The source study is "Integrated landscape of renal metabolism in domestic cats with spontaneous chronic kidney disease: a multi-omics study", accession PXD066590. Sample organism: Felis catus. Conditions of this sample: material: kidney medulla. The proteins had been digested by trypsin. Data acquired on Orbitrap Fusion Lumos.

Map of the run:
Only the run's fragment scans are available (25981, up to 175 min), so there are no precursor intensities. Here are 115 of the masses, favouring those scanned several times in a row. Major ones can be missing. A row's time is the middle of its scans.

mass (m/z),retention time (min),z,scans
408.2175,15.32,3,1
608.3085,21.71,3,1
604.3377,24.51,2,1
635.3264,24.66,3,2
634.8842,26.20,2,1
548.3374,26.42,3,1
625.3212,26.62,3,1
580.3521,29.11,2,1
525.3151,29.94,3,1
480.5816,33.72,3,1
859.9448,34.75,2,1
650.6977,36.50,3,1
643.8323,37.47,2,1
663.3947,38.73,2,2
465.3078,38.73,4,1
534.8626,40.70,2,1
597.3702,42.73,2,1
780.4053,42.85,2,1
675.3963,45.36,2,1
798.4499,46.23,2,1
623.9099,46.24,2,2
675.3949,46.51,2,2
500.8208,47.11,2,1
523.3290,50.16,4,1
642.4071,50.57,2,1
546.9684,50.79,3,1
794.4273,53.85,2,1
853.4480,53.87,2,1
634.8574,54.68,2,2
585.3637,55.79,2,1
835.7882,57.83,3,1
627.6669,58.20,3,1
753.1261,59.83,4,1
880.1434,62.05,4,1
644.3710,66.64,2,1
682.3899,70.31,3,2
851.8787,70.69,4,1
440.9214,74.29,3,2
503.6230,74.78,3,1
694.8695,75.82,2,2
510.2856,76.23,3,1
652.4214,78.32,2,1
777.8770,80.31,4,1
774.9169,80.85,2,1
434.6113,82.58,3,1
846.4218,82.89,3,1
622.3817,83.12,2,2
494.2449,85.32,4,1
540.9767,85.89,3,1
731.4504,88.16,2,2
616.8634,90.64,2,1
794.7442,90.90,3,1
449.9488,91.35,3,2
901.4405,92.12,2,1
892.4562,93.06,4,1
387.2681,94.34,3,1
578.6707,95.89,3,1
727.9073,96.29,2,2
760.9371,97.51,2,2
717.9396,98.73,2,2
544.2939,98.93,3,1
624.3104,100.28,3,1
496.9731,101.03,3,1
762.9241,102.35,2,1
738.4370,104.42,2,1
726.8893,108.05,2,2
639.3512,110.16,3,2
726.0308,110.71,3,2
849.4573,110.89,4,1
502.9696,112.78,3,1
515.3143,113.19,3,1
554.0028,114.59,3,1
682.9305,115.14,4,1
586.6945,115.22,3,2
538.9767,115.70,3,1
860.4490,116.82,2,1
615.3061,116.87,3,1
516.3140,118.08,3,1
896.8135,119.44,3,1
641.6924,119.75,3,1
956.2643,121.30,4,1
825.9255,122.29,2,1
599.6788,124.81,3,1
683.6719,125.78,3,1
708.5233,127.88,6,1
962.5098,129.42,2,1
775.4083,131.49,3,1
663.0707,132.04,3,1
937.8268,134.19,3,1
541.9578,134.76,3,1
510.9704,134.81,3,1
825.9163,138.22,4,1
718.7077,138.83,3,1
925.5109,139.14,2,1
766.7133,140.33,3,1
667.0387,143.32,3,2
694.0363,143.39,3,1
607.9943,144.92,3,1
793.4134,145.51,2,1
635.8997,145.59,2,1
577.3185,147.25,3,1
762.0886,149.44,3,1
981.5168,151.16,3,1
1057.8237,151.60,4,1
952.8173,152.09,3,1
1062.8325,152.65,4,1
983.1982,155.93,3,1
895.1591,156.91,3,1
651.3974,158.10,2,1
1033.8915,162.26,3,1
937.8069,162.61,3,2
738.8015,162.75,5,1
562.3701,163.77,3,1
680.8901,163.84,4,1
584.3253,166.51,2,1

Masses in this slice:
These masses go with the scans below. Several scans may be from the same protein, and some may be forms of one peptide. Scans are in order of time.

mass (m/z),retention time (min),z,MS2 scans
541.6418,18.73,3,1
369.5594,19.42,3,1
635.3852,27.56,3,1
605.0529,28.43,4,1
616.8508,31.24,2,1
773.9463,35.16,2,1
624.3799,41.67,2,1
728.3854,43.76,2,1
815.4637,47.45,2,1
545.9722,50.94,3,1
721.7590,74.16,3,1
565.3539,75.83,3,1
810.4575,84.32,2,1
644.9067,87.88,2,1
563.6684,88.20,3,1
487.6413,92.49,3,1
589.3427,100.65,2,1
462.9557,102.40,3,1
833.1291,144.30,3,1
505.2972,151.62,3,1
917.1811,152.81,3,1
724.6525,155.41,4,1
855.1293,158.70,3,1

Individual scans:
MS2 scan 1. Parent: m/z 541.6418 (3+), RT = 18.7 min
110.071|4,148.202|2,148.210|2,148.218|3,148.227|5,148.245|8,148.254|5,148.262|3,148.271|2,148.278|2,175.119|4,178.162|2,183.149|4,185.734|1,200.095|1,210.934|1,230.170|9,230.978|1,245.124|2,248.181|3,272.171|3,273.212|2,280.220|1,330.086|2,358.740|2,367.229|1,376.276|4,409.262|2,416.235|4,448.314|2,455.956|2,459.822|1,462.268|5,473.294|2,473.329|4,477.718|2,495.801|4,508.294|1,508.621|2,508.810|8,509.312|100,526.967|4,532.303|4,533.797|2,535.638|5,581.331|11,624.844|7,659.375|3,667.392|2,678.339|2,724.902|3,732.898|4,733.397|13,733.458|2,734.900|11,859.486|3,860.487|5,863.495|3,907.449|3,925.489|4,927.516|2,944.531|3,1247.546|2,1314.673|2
Ion assignments:
y(1)	175.119
y(4)	462.268
y(6)	678.339
y(8)	907.449
b(2)++	358.740
b(3)++	409.262
b(4)++	473.294
b(6)++	581.331
b(7)++	624.844
b(9)++	724.902
y(2)-NH3	245.124
prec-H2O+++	535.638
cleaved tag	230.170
Proposed peptide: [TMT6plex]-K[TMT6plex]ETQTDSISR
Confidence: probable

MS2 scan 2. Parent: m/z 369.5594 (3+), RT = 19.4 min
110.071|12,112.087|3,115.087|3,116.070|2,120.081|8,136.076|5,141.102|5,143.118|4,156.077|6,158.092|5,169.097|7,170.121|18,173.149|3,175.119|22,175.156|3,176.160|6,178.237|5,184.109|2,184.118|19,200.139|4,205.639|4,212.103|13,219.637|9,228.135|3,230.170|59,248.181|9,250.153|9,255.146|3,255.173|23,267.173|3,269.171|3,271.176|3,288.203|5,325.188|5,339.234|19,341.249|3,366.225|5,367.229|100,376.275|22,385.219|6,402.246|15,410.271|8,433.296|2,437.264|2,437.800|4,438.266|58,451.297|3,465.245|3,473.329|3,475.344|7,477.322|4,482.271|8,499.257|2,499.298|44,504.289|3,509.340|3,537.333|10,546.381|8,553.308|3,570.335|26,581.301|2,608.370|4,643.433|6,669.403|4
Ion assignments:
y(1)	175.119
y(2)	288.203
y(3)	402.246
y(4)	499.298
y(4)++	250.153
y(5)	570.335
y(6)	669.403
b(1)	367.229
b(1)++	184.118
b(2)	438.266
b(2)++	219.637
b(3)	537.333
b(3)++	269.171
b(4)	608.370
y(1)-NH3	158.092
y(2)-NH3	271.176
y(3)-NH3	385.219
y(4)-NH3	482.271
y(5)-NH3	553.308
a(1)	339.234
a(2)	410.271
a(3)	509.340
AP-CO internal	141.102
AP internal	169.097
PN-CO internal	184.109
NL-CO internal	200.139
PN internal	212.103
NL internal	228.135
PNL internal	325.188
imm(H)	110.071
imm(R-NH3)	112.087
cleaved tag	230.170
Proposed peptide: [TMT6plex]-HAVAPNLR
Confidence: confident

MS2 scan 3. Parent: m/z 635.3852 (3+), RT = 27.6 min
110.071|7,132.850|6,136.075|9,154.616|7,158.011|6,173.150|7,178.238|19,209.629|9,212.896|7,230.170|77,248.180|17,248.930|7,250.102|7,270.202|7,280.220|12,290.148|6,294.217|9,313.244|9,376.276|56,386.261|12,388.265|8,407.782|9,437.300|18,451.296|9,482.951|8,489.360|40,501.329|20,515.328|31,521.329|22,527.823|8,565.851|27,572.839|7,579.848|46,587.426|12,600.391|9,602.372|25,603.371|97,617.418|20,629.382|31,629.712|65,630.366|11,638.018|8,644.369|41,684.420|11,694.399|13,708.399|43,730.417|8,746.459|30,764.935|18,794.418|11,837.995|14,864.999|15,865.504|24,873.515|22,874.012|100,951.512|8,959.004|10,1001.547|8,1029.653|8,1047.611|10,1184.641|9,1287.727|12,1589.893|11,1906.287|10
Ion assignments:
y(1)	376.276
y(2)	489.360
y(3)	617.418
y(4)	746.459
b(1)	587.426
b(1)++	294.217
b(4)++	407.782
b(5)++	451.296
b(6)	1029.653
b(6)++	515.328
b(7)++	579.848
b(8)	1287.727
b(8)++	644.369
b(9)++	708.399
b(10)++	764.935
y(3)-NH3	600.391
prec-H2O+++	629.382
prec-NH3+++	629.712
cleaved tag	230.170
Proposed peptide: [TMT6plex]-K[TMT6plex]LGGSQEEQIK[TMT6plex]
Confidence: confident

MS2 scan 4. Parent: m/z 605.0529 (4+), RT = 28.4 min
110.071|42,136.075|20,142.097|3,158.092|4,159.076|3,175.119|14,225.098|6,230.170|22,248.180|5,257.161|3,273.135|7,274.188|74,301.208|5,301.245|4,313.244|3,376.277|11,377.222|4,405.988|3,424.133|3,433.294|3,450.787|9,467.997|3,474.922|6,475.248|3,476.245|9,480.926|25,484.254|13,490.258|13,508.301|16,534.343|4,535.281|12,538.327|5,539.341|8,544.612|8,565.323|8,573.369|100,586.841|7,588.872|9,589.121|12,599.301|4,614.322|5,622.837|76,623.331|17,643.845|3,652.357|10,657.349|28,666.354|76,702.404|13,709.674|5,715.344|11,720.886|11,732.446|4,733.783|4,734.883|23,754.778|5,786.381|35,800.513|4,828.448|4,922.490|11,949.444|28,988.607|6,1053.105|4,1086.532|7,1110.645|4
Ion assignments:
y(1)	175.119
y(2)	274.188
y(4)	476.245
y(6)	786.381
y(7)	949.444
b(5)++	450.787
b(6)++	508.301
b(7)++	565.323
b(8)++	622.837
b(9)++	666.354
b(10)++	734.883
b(10)+++	490.258
b(11)+++	544.612
b(15)+++	715.344
y(1)-NH3	158.092
y(2)-NH3	257.161
b(8)-NH3++	614.322
b(9)-H2O++	657.349
SH internal	225.098
imm(H)	110.071
imm(Y)	136.075
cleaved tag	230.170
Proposed peptide: [TMT6plex]-GAGQK[TMT6plex]DNDSHYYFSDVR
Confidence: confident

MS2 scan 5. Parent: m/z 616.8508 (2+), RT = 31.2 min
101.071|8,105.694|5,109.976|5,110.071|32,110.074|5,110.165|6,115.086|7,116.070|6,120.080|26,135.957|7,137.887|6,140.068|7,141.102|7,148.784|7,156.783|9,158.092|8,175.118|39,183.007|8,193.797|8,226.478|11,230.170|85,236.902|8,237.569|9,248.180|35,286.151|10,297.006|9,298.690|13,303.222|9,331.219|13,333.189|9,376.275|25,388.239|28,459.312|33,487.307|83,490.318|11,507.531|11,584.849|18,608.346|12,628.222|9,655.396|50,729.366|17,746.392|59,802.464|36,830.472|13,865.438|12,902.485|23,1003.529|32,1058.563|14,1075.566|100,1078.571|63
Ion assignments:
y(1)	175.118
y(6)	746.392
y(8)	902.485
b(1)	331.219
b(2)	388.239
b(3)	487.307
b(5)	655.396
b(6)	802.464
y(1)-NH3	158.092
y(2)-NH3	286.151
y(6)-NH3	729.366
a(1)	303.222
a(3)	459.312
imm(Q)	101.071
imm(F)	120.080
cleaved tag	230.170
Proposed peptide: [TMT6plex]-TGVPAFQQR
Confidence: confident

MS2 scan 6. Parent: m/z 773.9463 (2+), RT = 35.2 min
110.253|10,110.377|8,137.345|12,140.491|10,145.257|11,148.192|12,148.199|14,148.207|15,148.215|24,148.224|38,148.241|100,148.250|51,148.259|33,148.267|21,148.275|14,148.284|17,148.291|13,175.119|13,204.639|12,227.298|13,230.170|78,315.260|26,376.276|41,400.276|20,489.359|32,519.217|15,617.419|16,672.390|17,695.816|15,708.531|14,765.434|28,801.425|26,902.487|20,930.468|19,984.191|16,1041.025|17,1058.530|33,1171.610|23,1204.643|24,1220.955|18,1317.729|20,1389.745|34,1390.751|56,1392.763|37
Against scan 3, the neutral mass is about 357.26 Da lighter. Shared peaks include that scan's y(1), y(2) and y(3). Shifted by that mass: that scan's b(6) to 672.390 (b(5) here), b(8) to 930.468 (b(7) here).
Ion assignments:
y(1)	376.276
y(2)	489.359
y(3)	617.419
y(9)	1204.643
b(2)	400.276
b(5)	672.390
b(6)	801.425
b(7)	930.468
b(8)	1058.530
b(9)	1171.610
a(1)	315.260
prec-NH3++	765.434
cleaved tag	230.170
Proposed peptide: [TMT6plex]-LGGSQEEQIK[TMT6plex]
Confidence: confident

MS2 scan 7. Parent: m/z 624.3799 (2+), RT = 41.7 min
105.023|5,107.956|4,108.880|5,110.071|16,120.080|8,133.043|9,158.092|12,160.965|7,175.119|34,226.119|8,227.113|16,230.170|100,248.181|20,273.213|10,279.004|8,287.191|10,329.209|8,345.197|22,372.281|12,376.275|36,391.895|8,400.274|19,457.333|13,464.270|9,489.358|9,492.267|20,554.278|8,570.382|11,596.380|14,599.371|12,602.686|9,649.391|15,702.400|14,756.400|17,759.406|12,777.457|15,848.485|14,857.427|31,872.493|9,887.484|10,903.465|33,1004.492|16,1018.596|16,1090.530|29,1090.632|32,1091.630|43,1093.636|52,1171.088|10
Ion assignments:
y(1)	376.275
y(2)	489.358
y(3)	649.391
y(4)	777.457
y(5)	848.485
b(1)	287.191
b(2)	400.274
b(4)	599.371
b(5)	759.406
b(6)	872.493
a(2)	372.281
imm(C(cam))	133.043
cleaved tag	230.170
Proposed peptide: [TMT6plex]-GLAQC[Carbamidomethyl]LK[TMT6plex]
Confidence: confident
Probably co-isolated: [TMT6plex]-DFPIANGER (2+), giving y(1) 175.119, b(2) 492.267, b(4) 702.400, y(7) 756.400, b(6) 887.484, y(8) 903.465

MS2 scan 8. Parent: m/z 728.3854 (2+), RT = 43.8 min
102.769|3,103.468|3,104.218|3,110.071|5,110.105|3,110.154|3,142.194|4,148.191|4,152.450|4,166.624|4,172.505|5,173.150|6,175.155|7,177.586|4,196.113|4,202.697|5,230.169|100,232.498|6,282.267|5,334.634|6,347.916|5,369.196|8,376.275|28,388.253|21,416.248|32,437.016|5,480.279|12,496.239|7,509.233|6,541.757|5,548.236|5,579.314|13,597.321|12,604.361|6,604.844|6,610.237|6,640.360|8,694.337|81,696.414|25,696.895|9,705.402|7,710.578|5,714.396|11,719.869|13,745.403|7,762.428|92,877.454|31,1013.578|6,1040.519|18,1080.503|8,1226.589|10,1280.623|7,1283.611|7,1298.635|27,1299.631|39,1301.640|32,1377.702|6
Ion assignments:
y(1)	376.275
y(3)	604.361
y(4)	705.402
y(5)	762.428
y(6)	877.454
y(7)	1040.519
b(1)	416.248
b(2)	579.314
b(3)	694.337
y(5)-NH3	745.403
a(1)	388.253
prec-NH3++	719.869
cleaved tag	230.169
Proposed peptide: [TMT6plex]-WYN[Deamidated]GTNNK[TMT6plex]
Confidence: confident

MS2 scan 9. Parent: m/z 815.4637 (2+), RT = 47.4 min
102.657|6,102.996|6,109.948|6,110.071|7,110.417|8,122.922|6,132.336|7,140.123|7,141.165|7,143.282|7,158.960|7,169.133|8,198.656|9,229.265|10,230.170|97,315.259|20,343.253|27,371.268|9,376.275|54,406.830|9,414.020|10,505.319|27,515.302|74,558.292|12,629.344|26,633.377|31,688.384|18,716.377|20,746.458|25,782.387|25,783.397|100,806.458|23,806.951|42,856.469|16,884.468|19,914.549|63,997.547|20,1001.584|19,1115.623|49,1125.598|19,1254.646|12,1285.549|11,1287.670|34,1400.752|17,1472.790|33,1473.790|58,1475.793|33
Ion assignments:
y(1)	376.275
y(2)	505.319
y(3)	633.377
y(4)	746.458
y(6)	914.549
y(7)	1001.584
y(8)	1115.623
y(10)	1287.670
b(1)	343.253
b(3)	515.302
b(4)	629.344
b(5)	716.377
b(7)	884.468
b(8)	997.547
b(9)	1125.598
b(10)	1254.646
a(1)	315.259
a(5)	688.384
a(7)	856.469
prec-H2O++	806.458
prec-NH3++	806.951
cleaved tag	230.170
Proposed peptide: [TMT6plex]-LGDNSPALQEK[TMT6plex]
Confidence: confident

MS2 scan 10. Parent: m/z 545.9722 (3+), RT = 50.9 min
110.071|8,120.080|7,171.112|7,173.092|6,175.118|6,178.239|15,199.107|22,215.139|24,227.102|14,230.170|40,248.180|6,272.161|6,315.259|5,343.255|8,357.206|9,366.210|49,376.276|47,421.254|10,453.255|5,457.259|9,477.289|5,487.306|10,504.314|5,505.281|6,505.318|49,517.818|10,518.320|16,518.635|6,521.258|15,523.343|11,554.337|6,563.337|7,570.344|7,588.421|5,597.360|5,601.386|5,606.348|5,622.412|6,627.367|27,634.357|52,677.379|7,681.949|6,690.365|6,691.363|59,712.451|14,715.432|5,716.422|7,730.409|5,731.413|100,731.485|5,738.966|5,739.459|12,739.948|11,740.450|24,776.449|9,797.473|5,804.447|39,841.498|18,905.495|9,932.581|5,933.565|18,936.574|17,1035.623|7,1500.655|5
Ion assignments:
y(1)	376.276
y(2)	505.318
y(3)	634.357
y(4)	731.413
y(4)++	366.210
b(3)	521.258
b(5)	691.363
b(6)	804.447
b(7)	905.495
y(2)-H2O	487.306
y(4)-H2O++	357.206
b(3)-CH4SO	457.259
b(4)-CH4SO	570.344
b(5)-CH4SO	627.367
b(6)-CH4SO	740.450
b(7)-CH4SO	841.498
a(6)	776.449
GL internal	171.112
TP internal	199.107
LT internal	215.139
PE internal	227.102
GLT internal	272.161
cleaved tag	230.170
Proposed peptide: [TMT6plex]-M[Oxidation]SGLGLTPEEK[TMT6plex]
Confidence: confident

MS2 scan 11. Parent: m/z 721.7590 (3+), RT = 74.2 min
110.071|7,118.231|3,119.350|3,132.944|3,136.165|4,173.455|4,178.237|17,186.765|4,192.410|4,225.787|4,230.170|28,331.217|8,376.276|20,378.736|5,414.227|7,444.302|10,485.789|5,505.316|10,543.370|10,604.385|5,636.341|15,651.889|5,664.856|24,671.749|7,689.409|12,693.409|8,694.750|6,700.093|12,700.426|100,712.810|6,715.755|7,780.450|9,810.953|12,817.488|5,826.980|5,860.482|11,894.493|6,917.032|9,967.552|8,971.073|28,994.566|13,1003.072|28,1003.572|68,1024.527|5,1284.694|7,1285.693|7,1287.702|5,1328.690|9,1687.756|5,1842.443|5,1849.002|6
Ion assignments:
y(1)	376.276
y(2)	505.316
y(3)	604.385
y(9)++	810.953
y(10)++	860.482
y(11)++	917.032
b(1)	331.217
b(2)	444.302
b(3)	543.370
b(7)++	651.889
b(9)++	780.450
b(11)++	894.493
prec-H2O+++	715.755
cleaved tag	230.170
Proposed peptide: [TMT6plex]-TLVWSEK[TMT6plex]EQVEK[TMT6plex]
Confidence: confident

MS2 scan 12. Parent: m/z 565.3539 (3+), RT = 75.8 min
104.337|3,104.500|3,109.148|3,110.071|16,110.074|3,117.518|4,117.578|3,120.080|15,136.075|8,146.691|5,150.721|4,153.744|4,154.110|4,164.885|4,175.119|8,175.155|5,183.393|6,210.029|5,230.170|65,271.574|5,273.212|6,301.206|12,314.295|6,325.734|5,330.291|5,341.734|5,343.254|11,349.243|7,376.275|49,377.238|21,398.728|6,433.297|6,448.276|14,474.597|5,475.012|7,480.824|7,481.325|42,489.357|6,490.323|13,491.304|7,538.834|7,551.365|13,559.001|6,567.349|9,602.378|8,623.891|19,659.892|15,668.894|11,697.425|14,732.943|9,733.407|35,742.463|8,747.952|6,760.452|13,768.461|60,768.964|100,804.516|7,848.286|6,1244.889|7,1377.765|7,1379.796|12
Ion assignments:
y(1)	376.275
y(2)	491.304
y(4)++	481.325
y(5)++	538.834
y(6)++	567.349
y(7)++	623.891
y(8)++	697.425
b(1)	301.206
b(2)	448.276
b(5)	733.407
b(7)++	602.378
b(8)++	659.892
a(1)	273.212
imm(F)	120.080
cleaved tag	230.170
Proposed peptide: [TMT6plex]-AFIGDIK[TMT6plex]DK[TMT6plex]
Confidence: confident

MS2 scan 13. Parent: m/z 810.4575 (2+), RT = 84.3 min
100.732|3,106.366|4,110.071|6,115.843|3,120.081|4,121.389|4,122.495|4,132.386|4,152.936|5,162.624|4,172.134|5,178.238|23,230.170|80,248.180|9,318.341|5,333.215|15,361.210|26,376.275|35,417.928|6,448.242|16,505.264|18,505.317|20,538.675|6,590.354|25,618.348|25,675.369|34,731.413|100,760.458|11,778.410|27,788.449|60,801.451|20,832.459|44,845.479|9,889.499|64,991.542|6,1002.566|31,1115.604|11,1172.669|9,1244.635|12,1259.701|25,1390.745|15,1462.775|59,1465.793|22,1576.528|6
Relative to scan 10, this peptide measures about 15.99 Da lighter. Recurring here: that scan's y(1), y(2) and y(4). Moved by the same mass: scan 10's b(3) to 505.264, b(5) to 675.369, b(6) to 788.449, b(7) to 889.499.
Ion assignments:
y(1)	376.275
y(2)	505.317
y(4)	731.413
y(5)	832.459
y(7)	1002.566
y(9)	1172.669
y(10)	1259.701
b(1)	361.210
b(2)	448.242
b(3)	505.264
b(4)	618.348
b(5)	675.369
b(6)	788.449
b(7)	889.499
b(9)	1115.604
b(10)	1244.635
a(1)	333.215
a(4)	590.354
a(6)	760.458
prec-H2O++	801.451
cleaved tag	230.170
Proposed peptide: [TMT6plex]-MSGLGLTPEEK[TMT6plex]
Confidence: confident

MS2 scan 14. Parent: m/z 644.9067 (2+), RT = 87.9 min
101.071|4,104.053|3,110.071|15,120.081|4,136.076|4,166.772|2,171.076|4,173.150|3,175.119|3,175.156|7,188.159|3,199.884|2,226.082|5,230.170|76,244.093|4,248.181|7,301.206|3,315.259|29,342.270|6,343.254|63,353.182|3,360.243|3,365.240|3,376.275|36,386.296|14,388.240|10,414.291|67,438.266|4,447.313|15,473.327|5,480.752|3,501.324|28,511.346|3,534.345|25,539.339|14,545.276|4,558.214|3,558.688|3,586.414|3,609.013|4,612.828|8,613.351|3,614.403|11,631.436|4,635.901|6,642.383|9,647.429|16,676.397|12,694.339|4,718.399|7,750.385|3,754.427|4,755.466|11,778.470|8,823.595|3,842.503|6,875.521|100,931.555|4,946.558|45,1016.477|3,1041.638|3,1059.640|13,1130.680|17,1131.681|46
Ion assignments:
y(1)	376.275
y(2)	447.313
y(3)	534.345
y(4)	647.429
y(5)	778.470
y(6)	875.521
y(6)++	438.266
y(7)	946.558
b(1)	343.254
b(2)	414.291
b(3)	511.346
b(4)	642.383
b(5)	755.466
b(6)	842.503
a(1)	315.259
a(2)	386.296
prec-H2O++	635.901
imm(M)	104.053
cleaved tag	230.170
Proposed peptide: [TMT6plex]-LAPMLSAK[TMT6plex]
Confidence: confident

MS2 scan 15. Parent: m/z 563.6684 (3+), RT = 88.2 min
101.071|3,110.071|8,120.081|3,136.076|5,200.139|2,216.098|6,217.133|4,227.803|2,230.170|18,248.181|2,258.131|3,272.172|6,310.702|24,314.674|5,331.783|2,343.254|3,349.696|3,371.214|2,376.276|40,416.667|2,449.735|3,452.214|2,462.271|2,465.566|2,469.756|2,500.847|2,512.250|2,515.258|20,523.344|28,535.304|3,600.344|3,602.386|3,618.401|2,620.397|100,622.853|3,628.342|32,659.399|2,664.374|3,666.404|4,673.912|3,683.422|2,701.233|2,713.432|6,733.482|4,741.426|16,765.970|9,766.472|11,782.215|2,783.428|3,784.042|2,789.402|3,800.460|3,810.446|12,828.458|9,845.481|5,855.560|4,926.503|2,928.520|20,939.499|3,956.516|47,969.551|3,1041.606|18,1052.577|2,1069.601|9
Ion assignments:
y(1)	376.276
y(2)	523.344
y(3)	620.397
y(3)++	310.702
y(4)	733.482
b(4)	515.258
b(4)++	258.131
b(5)	628.342
b(5)++	314.674
b(6)	741.426
b(6)++	371.214
b(7)	828.458
b(8)	956.516
b(9)	1069.601
b(9)++	535.304
y(3)-H2O	602.386
b(7)-H2O	810.446
b(8)-NH3	939.499
b(8)-H2O++	469.756
b(9)-NH3	1052.577
a(5)	600.344
a(6)	713.432
a(7)	800.460
a(8)	928.520
a(9)	1041.606
SQ internal	216.098
imm(Q)	101.071
imm(F)	120.081
cleaved tag	230.170
Proposed peptide: RTQELLSQLPFK[TMT6plex]
Confidence: confident

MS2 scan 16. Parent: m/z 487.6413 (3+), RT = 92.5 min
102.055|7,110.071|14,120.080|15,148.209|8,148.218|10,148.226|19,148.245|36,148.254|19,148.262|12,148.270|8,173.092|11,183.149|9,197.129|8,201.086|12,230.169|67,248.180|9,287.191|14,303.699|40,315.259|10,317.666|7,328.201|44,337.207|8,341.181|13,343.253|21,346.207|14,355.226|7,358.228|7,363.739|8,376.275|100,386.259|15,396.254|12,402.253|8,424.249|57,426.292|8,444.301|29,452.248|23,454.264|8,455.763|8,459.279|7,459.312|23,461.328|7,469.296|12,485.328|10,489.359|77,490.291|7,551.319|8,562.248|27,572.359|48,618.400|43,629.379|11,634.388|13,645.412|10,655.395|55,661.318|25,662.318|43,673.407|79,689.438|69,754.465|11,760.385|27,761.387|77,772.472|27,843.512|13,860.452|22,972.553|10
Ion assignments:
y(1)	376.275
y(2)	489.359
y(3)	618.400
y(4)	689.438
b(1)	343.253
b(2)	444.301
b(3)	572.359
b(4)	673.407
b(5)	772.472
b(6)	843.512
b(7)	972.553
y(8)-NH3++	551.319
b(2)-H2O	426.292
b(4)-H2O	655.395
b(5)-H2O	754.465
a(1)	315.259
a(4)	645.412
AE-CO internal	173.092
AE internal	201.086
imm(E)	102.055
cleaved tag	230.169
Proposed peptide: [TMT6plex]-LTQTVAELK[TMT6plex]
Confidence: confident

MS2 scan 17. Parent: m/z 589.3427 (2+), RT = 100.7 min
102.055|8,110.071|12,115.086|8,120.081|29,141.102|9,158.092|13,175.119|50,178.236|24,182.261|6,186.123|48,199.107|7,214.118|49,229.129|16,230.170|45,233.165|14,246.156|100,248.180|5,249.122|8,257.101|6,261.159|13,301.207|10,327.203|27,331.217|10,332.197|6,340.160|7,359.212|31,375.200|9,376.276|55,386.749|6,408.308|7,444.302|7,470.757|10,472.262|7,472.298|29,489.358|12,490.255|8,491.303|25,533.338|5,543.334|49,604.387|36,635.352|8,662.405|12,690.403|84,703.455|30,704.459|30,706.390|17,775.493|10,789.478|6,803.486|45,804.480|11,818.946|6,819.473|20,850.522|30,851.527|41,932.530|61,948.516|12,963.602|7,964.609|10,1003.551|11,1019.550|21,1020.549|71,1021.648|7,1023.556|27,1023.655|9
Ion assignments:
y(1)	175.119
y(2)	246.156
y(3)	375.200
y(5)	635.352
y(6)	706.390
y(7)	819.473
b(1)	359.212
b(2)	472.298
b(3)	543.334
b(4)	690.403
b(5)	803.486
b(6)	932.530
y(1)-NH3	158.092
y(2)-NH3	229.129
a(1)	331.217
a(2)	444.302
a(4)	662.405
a(5)	775.493
FL-CO internal	233.165
FL internal	261.159
LAF internal	332.197
imm(E)	102.055
imm(F)	120.081
cleaved tag	230.170
Proposed peptide: [TMT6plex]-ELAFLEAR
Confidence: confident

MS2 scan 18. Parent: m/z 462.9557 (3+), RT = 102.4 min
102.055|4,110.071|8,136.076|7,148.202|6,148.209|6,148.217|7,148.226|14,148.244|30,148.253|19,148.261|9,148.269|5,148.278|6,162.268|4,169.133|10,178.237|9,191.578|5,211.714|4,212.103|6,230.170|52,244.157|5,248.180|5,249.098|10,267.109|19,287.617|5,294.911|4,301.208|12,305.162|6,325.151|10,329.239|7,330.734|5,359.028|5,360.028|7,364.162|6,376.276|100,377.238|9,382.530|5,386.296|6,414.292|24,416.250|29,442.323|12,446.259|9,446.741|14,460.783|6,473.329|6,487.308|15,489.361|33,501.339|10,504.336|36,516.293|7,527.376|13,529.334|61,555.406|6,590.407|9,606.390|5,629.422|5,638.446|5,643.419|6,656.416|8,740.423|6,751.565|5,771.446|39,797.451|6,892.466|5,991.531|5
Ion assignments:
y(1)	376.276
y(2)	489.361
y(3)	590.407
b(1)	416.250
b(2)	529.334
b(4)	740.423
b(5)	797.451
y(4)-H2O	629.422
a(2)	501.339
cleaved tag	230.170
Proposed peptide: [TMT6plex]-WLPNGTLK[TMT6plex]
Confidence: confident

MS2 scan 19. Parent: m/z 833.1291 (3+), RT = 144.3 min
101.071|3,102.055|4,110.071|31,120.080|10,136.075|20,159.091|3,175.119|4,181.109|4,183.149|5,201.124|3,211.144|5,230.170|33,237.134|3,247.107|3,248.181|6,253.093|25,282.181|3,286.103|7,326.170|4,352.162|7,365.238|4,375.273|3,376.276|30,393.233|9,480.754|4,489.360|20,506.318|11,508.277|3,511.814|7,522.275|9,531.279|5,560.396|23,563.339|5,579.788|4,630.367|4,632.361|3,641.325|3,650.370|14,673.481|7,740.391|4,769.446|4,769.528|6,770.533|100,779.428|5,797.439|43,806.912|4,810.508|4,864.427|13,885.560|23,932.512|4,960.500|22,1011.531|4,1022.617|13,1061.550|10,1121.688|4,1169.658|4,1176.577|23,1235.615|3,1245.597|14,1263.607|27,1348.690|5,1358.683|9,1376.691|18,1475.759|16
Ion assignments:
y(1)	376.276
y(2)	489.360
y(3)	560.396
y(4)	673.481
y(5)	770.533
y(6)	885.560
y(7)	1022.617
y(7)++	511.814
y(8)	1121.688
y(12)++	769.446
b(1)	393.233
b(2)	506.318
b(3)	563.339
b(4)	650.370
b(5)	797.439
b(6)	960.500
b(7)	1061.550
b(8)	1176.577
b(9)	1263.607
b(10)	1376.691
b(11)	1475.759
b(12)++	806.912
b(13)++	864.427
b(4)-H2O	632.361
b(5)-H2O	779.428
b(9)-H2O	1245.597
b(10)-H2O	1358.683
a(1)	365.238
a(6)	932.512
a(9)	1235.615
a(10)	1348.690
PL-CO internal	183.149
SL internal	201.124
PL internal	211.144
VH internal	237.134
HD internal	253.093
PLA internal	282.181
DPL internal	326.170
VHD internal	352.162
imm(H)	110.071
imm(F)	120.080
imm(Y)	136.075
cleaved tag	230.170
Proposed peptide: [TMT6plex]-YLGSFYTDSLVHDPLALK[TMT6plex]
Confidence: confident

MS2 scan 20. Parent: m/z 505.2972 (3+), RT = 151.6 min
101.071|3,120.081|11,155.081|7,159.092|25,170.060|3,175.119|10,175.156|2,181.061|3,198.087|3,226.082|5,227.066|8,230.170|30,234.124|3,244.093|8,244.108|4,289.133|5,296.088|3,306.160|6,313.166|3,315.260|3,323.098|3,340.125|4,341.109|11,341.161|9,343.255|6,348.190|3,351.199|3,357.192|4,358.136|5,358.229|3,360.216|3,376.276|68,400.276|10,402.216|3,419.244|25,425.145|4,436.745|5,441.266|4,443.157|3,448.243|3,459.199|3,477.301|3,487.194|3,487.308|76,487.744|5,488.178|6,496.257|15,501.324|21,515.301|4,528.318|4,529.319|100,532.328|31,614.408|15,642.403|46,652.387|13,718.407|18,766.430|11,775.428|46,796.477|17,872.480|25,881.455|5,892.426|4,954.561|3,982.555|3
Ion assignments:
y(1)	175.119
y(2)	306.160
y(3)	419.244
y(4)	532.328
y(5)	718.407
y(6)	775.428
y(7)	872.480
y(7)++	436.745
b(1)	343.255
b(2)	400.276
b(3)	529.319
b(4)	642.403
b(6)	796.477
b(7)	982.555
y(2)-NH3	289.133
y(3)-NH3	402.216
y(4)-NH3	515.301
a(1)	315.260
a(3)	501.324
a(4)	614.408
a(7)	954.561
PG internal	155.081
GW internal	244.108
PGW internal	341.161
GWI internal	357.192
imm(W)	159.092
cleaved tag	230.170
Proposed peptide: [TMT6plex]-LGELPGWILMR
Confidence: confident

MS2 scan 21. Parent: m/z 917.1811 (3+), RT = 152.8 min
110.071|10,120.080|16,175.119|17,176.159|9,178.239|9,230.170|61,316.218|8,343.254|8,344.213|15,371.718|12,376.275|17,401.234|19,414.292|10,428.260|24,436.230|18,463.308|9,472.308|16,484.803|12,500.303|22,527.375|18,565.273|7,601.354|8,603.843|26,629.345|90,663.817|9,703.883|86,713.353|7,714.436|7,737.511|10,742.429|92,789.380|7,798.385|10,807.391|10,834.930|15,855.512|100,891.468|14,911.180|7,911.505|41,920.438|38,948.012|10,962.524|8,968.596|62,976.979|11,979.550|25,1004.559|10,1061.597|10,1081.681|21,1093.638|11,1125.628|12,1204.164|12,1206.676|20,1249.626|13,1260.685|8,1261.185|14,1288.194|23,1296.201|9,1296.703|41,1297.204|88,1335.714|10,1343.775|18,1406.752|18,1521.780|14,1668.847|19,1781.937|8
Ion assignments:
y(1)	175.119
y(3)	436.230
y(4)	565.273
y(6)	979.550
y(8)	1206.676
y(8)++	603.843
y(9)	1335.714
y(10)	1406.752
y(10)++	703.883
y(11)	1521.780
y(12)	1668.847
y(12)++	834.930
y(13)	1781.937
y(13)++	891.468
y(14)++	948.012
y(15)++	1004.559
y(17)++	1125.628
b(1)	344.213
b(2)	401.234
b(3)	500.303
b(4)	629.345
b(5)	742.429
b(6)	855.512
b(7)	968.596
b(8)	1081.681
b(10)	1343.775
y(6)-NH3	962.524
a(1)	316.218
a(3)	472.308
a(4)	601.354
a(5)	714.436
prec-H2O+++	911.180
prec-NH3+++	911.505
imm(F)	120.080
cleaved tag	230.170
Proposed peptide: [TMT6plex]-NGVEILLLFDAENLGK[TMT6plex]ENFR
Confidence: confident

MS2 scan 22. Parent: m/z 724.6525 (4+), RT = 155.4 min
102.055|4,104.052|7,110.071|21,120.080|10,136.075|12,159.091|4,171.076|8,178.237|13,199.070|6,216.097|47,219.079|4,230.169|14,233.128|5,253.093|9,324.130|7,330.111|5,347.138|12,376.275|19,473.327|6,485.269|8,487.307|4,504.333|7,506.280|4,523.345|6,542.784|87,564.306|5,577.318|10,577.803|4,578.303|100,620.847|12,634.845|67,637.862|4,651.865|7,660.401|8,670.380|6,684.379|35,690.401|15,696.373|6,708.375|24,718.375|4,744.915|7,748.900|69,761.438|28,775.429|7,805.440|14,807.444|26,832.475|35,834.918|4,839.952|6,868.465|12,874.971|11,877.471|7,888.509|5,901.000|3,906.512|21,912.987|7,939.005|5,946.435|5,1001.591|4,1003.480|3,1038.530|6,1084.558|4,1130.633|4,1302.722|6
Ion assignments:
y(1)	376.275
y(2)	523.345
y(3)	660.401
y(4)	775.429
y(5)	888.509
y(6)	1001.591
y(7)	1130.633
y(9)	1302.722
y(9)++	651.865
y(11)++	744.915
y(13)++	874.971
y(15)++	939.005
b(4)	708.375
b(5)	807.444
b(6)	906.512
imm(E)	102.055
imm(H)	110.071
imm(F)	120.080
imm(Y)	136.075
cleaved tag	230.169
Proposed peptide: [TMT6plex]-YVSEVVIGAPYSVTAELLDHFK[TMT6plex]
Confidence: confident

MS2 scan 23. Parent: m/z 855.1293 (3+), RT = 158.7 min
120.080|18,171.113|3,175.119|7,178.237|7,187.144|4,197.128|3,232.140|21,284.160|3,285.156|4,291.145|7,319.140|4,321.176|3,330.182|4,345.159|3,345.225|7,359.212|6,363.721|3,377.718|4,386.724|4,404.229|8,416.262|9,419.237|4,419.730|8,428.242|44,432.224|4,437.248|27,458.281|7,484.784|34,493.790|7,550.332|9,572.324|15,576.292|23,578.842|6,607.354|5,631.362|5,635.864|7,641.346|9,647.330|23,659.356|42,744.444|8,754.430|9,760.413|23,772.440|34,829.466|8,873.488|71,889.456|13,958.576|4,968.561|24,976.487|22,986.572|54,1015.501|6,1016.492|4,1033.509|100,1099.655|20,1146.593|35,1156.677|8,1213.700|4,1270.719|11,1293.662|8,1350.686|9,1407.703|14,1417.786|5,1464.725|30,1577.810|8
Ion assignments:
y(1)	175.119
y(2)	232.140
y(3)	345.225
y(4)	416.262
y(5)	576.292
y(6)	647.330
y(7)	760.413
y(8)	889.456
y(9)	976.487
y(10)	1033.509
y(11)	1146.593
y(12)	1293.662
y(13)	1350.686
y(14)	1407.703
y(15)	1464.725
y(16)	1577.810
b(1)	359.212
b(2)	458.281
b(3)	572.324
b(4)	659.356
b(5)	772.440
b(6)	873.488
b(7)	986.572
b(8)	1099.655
b(9)	1156.677
b(10)	1213.700
b(11)	1270.719
b(12)	1417.786
y(10)-H2O	1015.501
b(4)-H2O	641.346
b(5)-H2O	754.430
b(7)-H2O	968.561
a(4)	631.362
a(5)	744.444
a(7)	958.576
IG internal	171.113
IGGG internal	285.156
GGGF internal	319.140
LAC[Carbamidomethyl] internal	345.159
imm(F)	120.080
Proposed peptide: [TMT6plex]-EVNSITIIGGGFLGSELAC[Carbamidomethyl]ALGR
Confidence: confident

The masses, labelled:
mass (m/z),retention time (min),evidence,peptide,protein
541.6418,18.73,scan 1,[TMT6plex]-K[TMT6plex]ETQTDSISR,PPP1R12A
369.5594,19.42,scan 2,[TMT6plex]-HAVAPNLR,AFMID
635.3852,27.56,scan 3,[TMT6plex]-K[TMT6plex]LGGSQEEQIK[TMT6plex],TALDO1
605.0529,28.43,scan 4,[TMT6plex]-GAGQK[TMT6plex]DNDSHYYFSDVR,ACSL5
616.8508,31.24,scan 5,[TMT6plex]-TGVPAFQQR,ISG15
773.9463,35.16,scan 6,[TMT6plex]-LGGSQEEQIK[TMT6plex],TALDO1
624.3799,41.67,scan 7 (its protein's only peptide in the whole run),[TMT6plex]-GLAQC[Carbamidomethyl]LK[TMT6plex],TCEAL2 (rests on one peptide)
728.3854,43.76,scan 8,[TMT6plex]-WYN[Deamidated]GTNNK[TMT6plex],GOT1
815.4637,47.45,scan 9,[TMT6plex]-LGDNSPALQEK[TMT6plex],GOT1
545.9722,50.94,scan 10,[TMT6plex]-M[Oxidation]SGLGLTPEEK[TMT6plex],AIFM1
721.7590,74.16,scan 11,[TMT6plex]-TLVWSEK[TMT6plex]EQVEK[TMT6plex],LTA4H
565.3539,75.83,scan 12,[TMT6plex]-AFIGDIK[TMT6plex]DK[TMT6plex],ITIH1
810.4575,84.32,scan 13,[TMT6plex]-MSGLGLTPEEK[TMT6plex],AIFM1
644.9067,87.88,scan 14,[TMT6plex]-LAPMLSAK[TMT6plex],TALDO1
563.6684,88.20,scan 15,RTQELLSQLPFK[TMT6plex],GLRX
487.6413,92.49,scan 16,[TMT6plex]-LTQTVAELK[TMT6plex],ISG15
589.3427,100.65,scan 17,[TMT6plex]-ELAFLEAR,PCYT2
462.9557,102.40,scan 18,[TMT6plex]-WLPNGTLK[TMT6plex],ACSL5
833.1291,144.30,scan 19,[TMT6plex]-YLGSFYTDSLVHDPLALK[TMT6plex],ACMSD
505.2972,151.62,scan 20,[TMT6plex]-LGELPGWILMR,ATP5MF
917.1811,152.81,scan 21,[TMT6plex]-NGVEILLLFDAENLGK[TMT6plex]ENFR,ACSL5
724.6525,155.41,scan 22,[TMT6plex]-YVSEVVIGAPYSVTAELLDHFK[TMT6plex],PCYT2
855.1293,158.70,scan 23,[TMT6plex]-EVNSITIIGGGFLGSELAC[Carbamidomethyl]ALGR,AIFM1

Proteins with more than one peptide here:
- Scans 3, 6 and 14: 3 peptides of Transaldolase (TALDO1, A0ABI7W701). These scans cover residues 71-81 and 297-304 of its 364 residues.
- Scans 4, 18 and 21: 3 peptides of Long-chain-fatty-acid--CoA ligase (ACSL5, A0ABI7W132). These scans cover residues 112-128, 279-298 and 582-589 of its 736 residues.
- Scans 5 and 16: 2 peptides of Ubiquitin-like protein ISG15 (ISG15, B3IX46). These scans cover residues 36-44 and 100-108 of its 157 residues.
- Scans 8 and 9: 2 peptides of Aspartate aminotransferase (GOT1, A0ABI7YEG4). These scans cover residues 89-99 and 123-130 of its 413 residues.
- Scans 10, 13 and 23: 2 peptides of Apoptosis inducing factor mitochondria associated 1 (AIFM1, A0ABI7W2A8). These scans cover residues 116-126 and 316-338 of its 630 residues.
- Scans 17 and 22: 2 peptides of ethanolamine-phosphate cytidylyltransferase (PCYT2, A0ABI7YH40). These scans cover residues 248-269 and 335-342 of its 357 residues.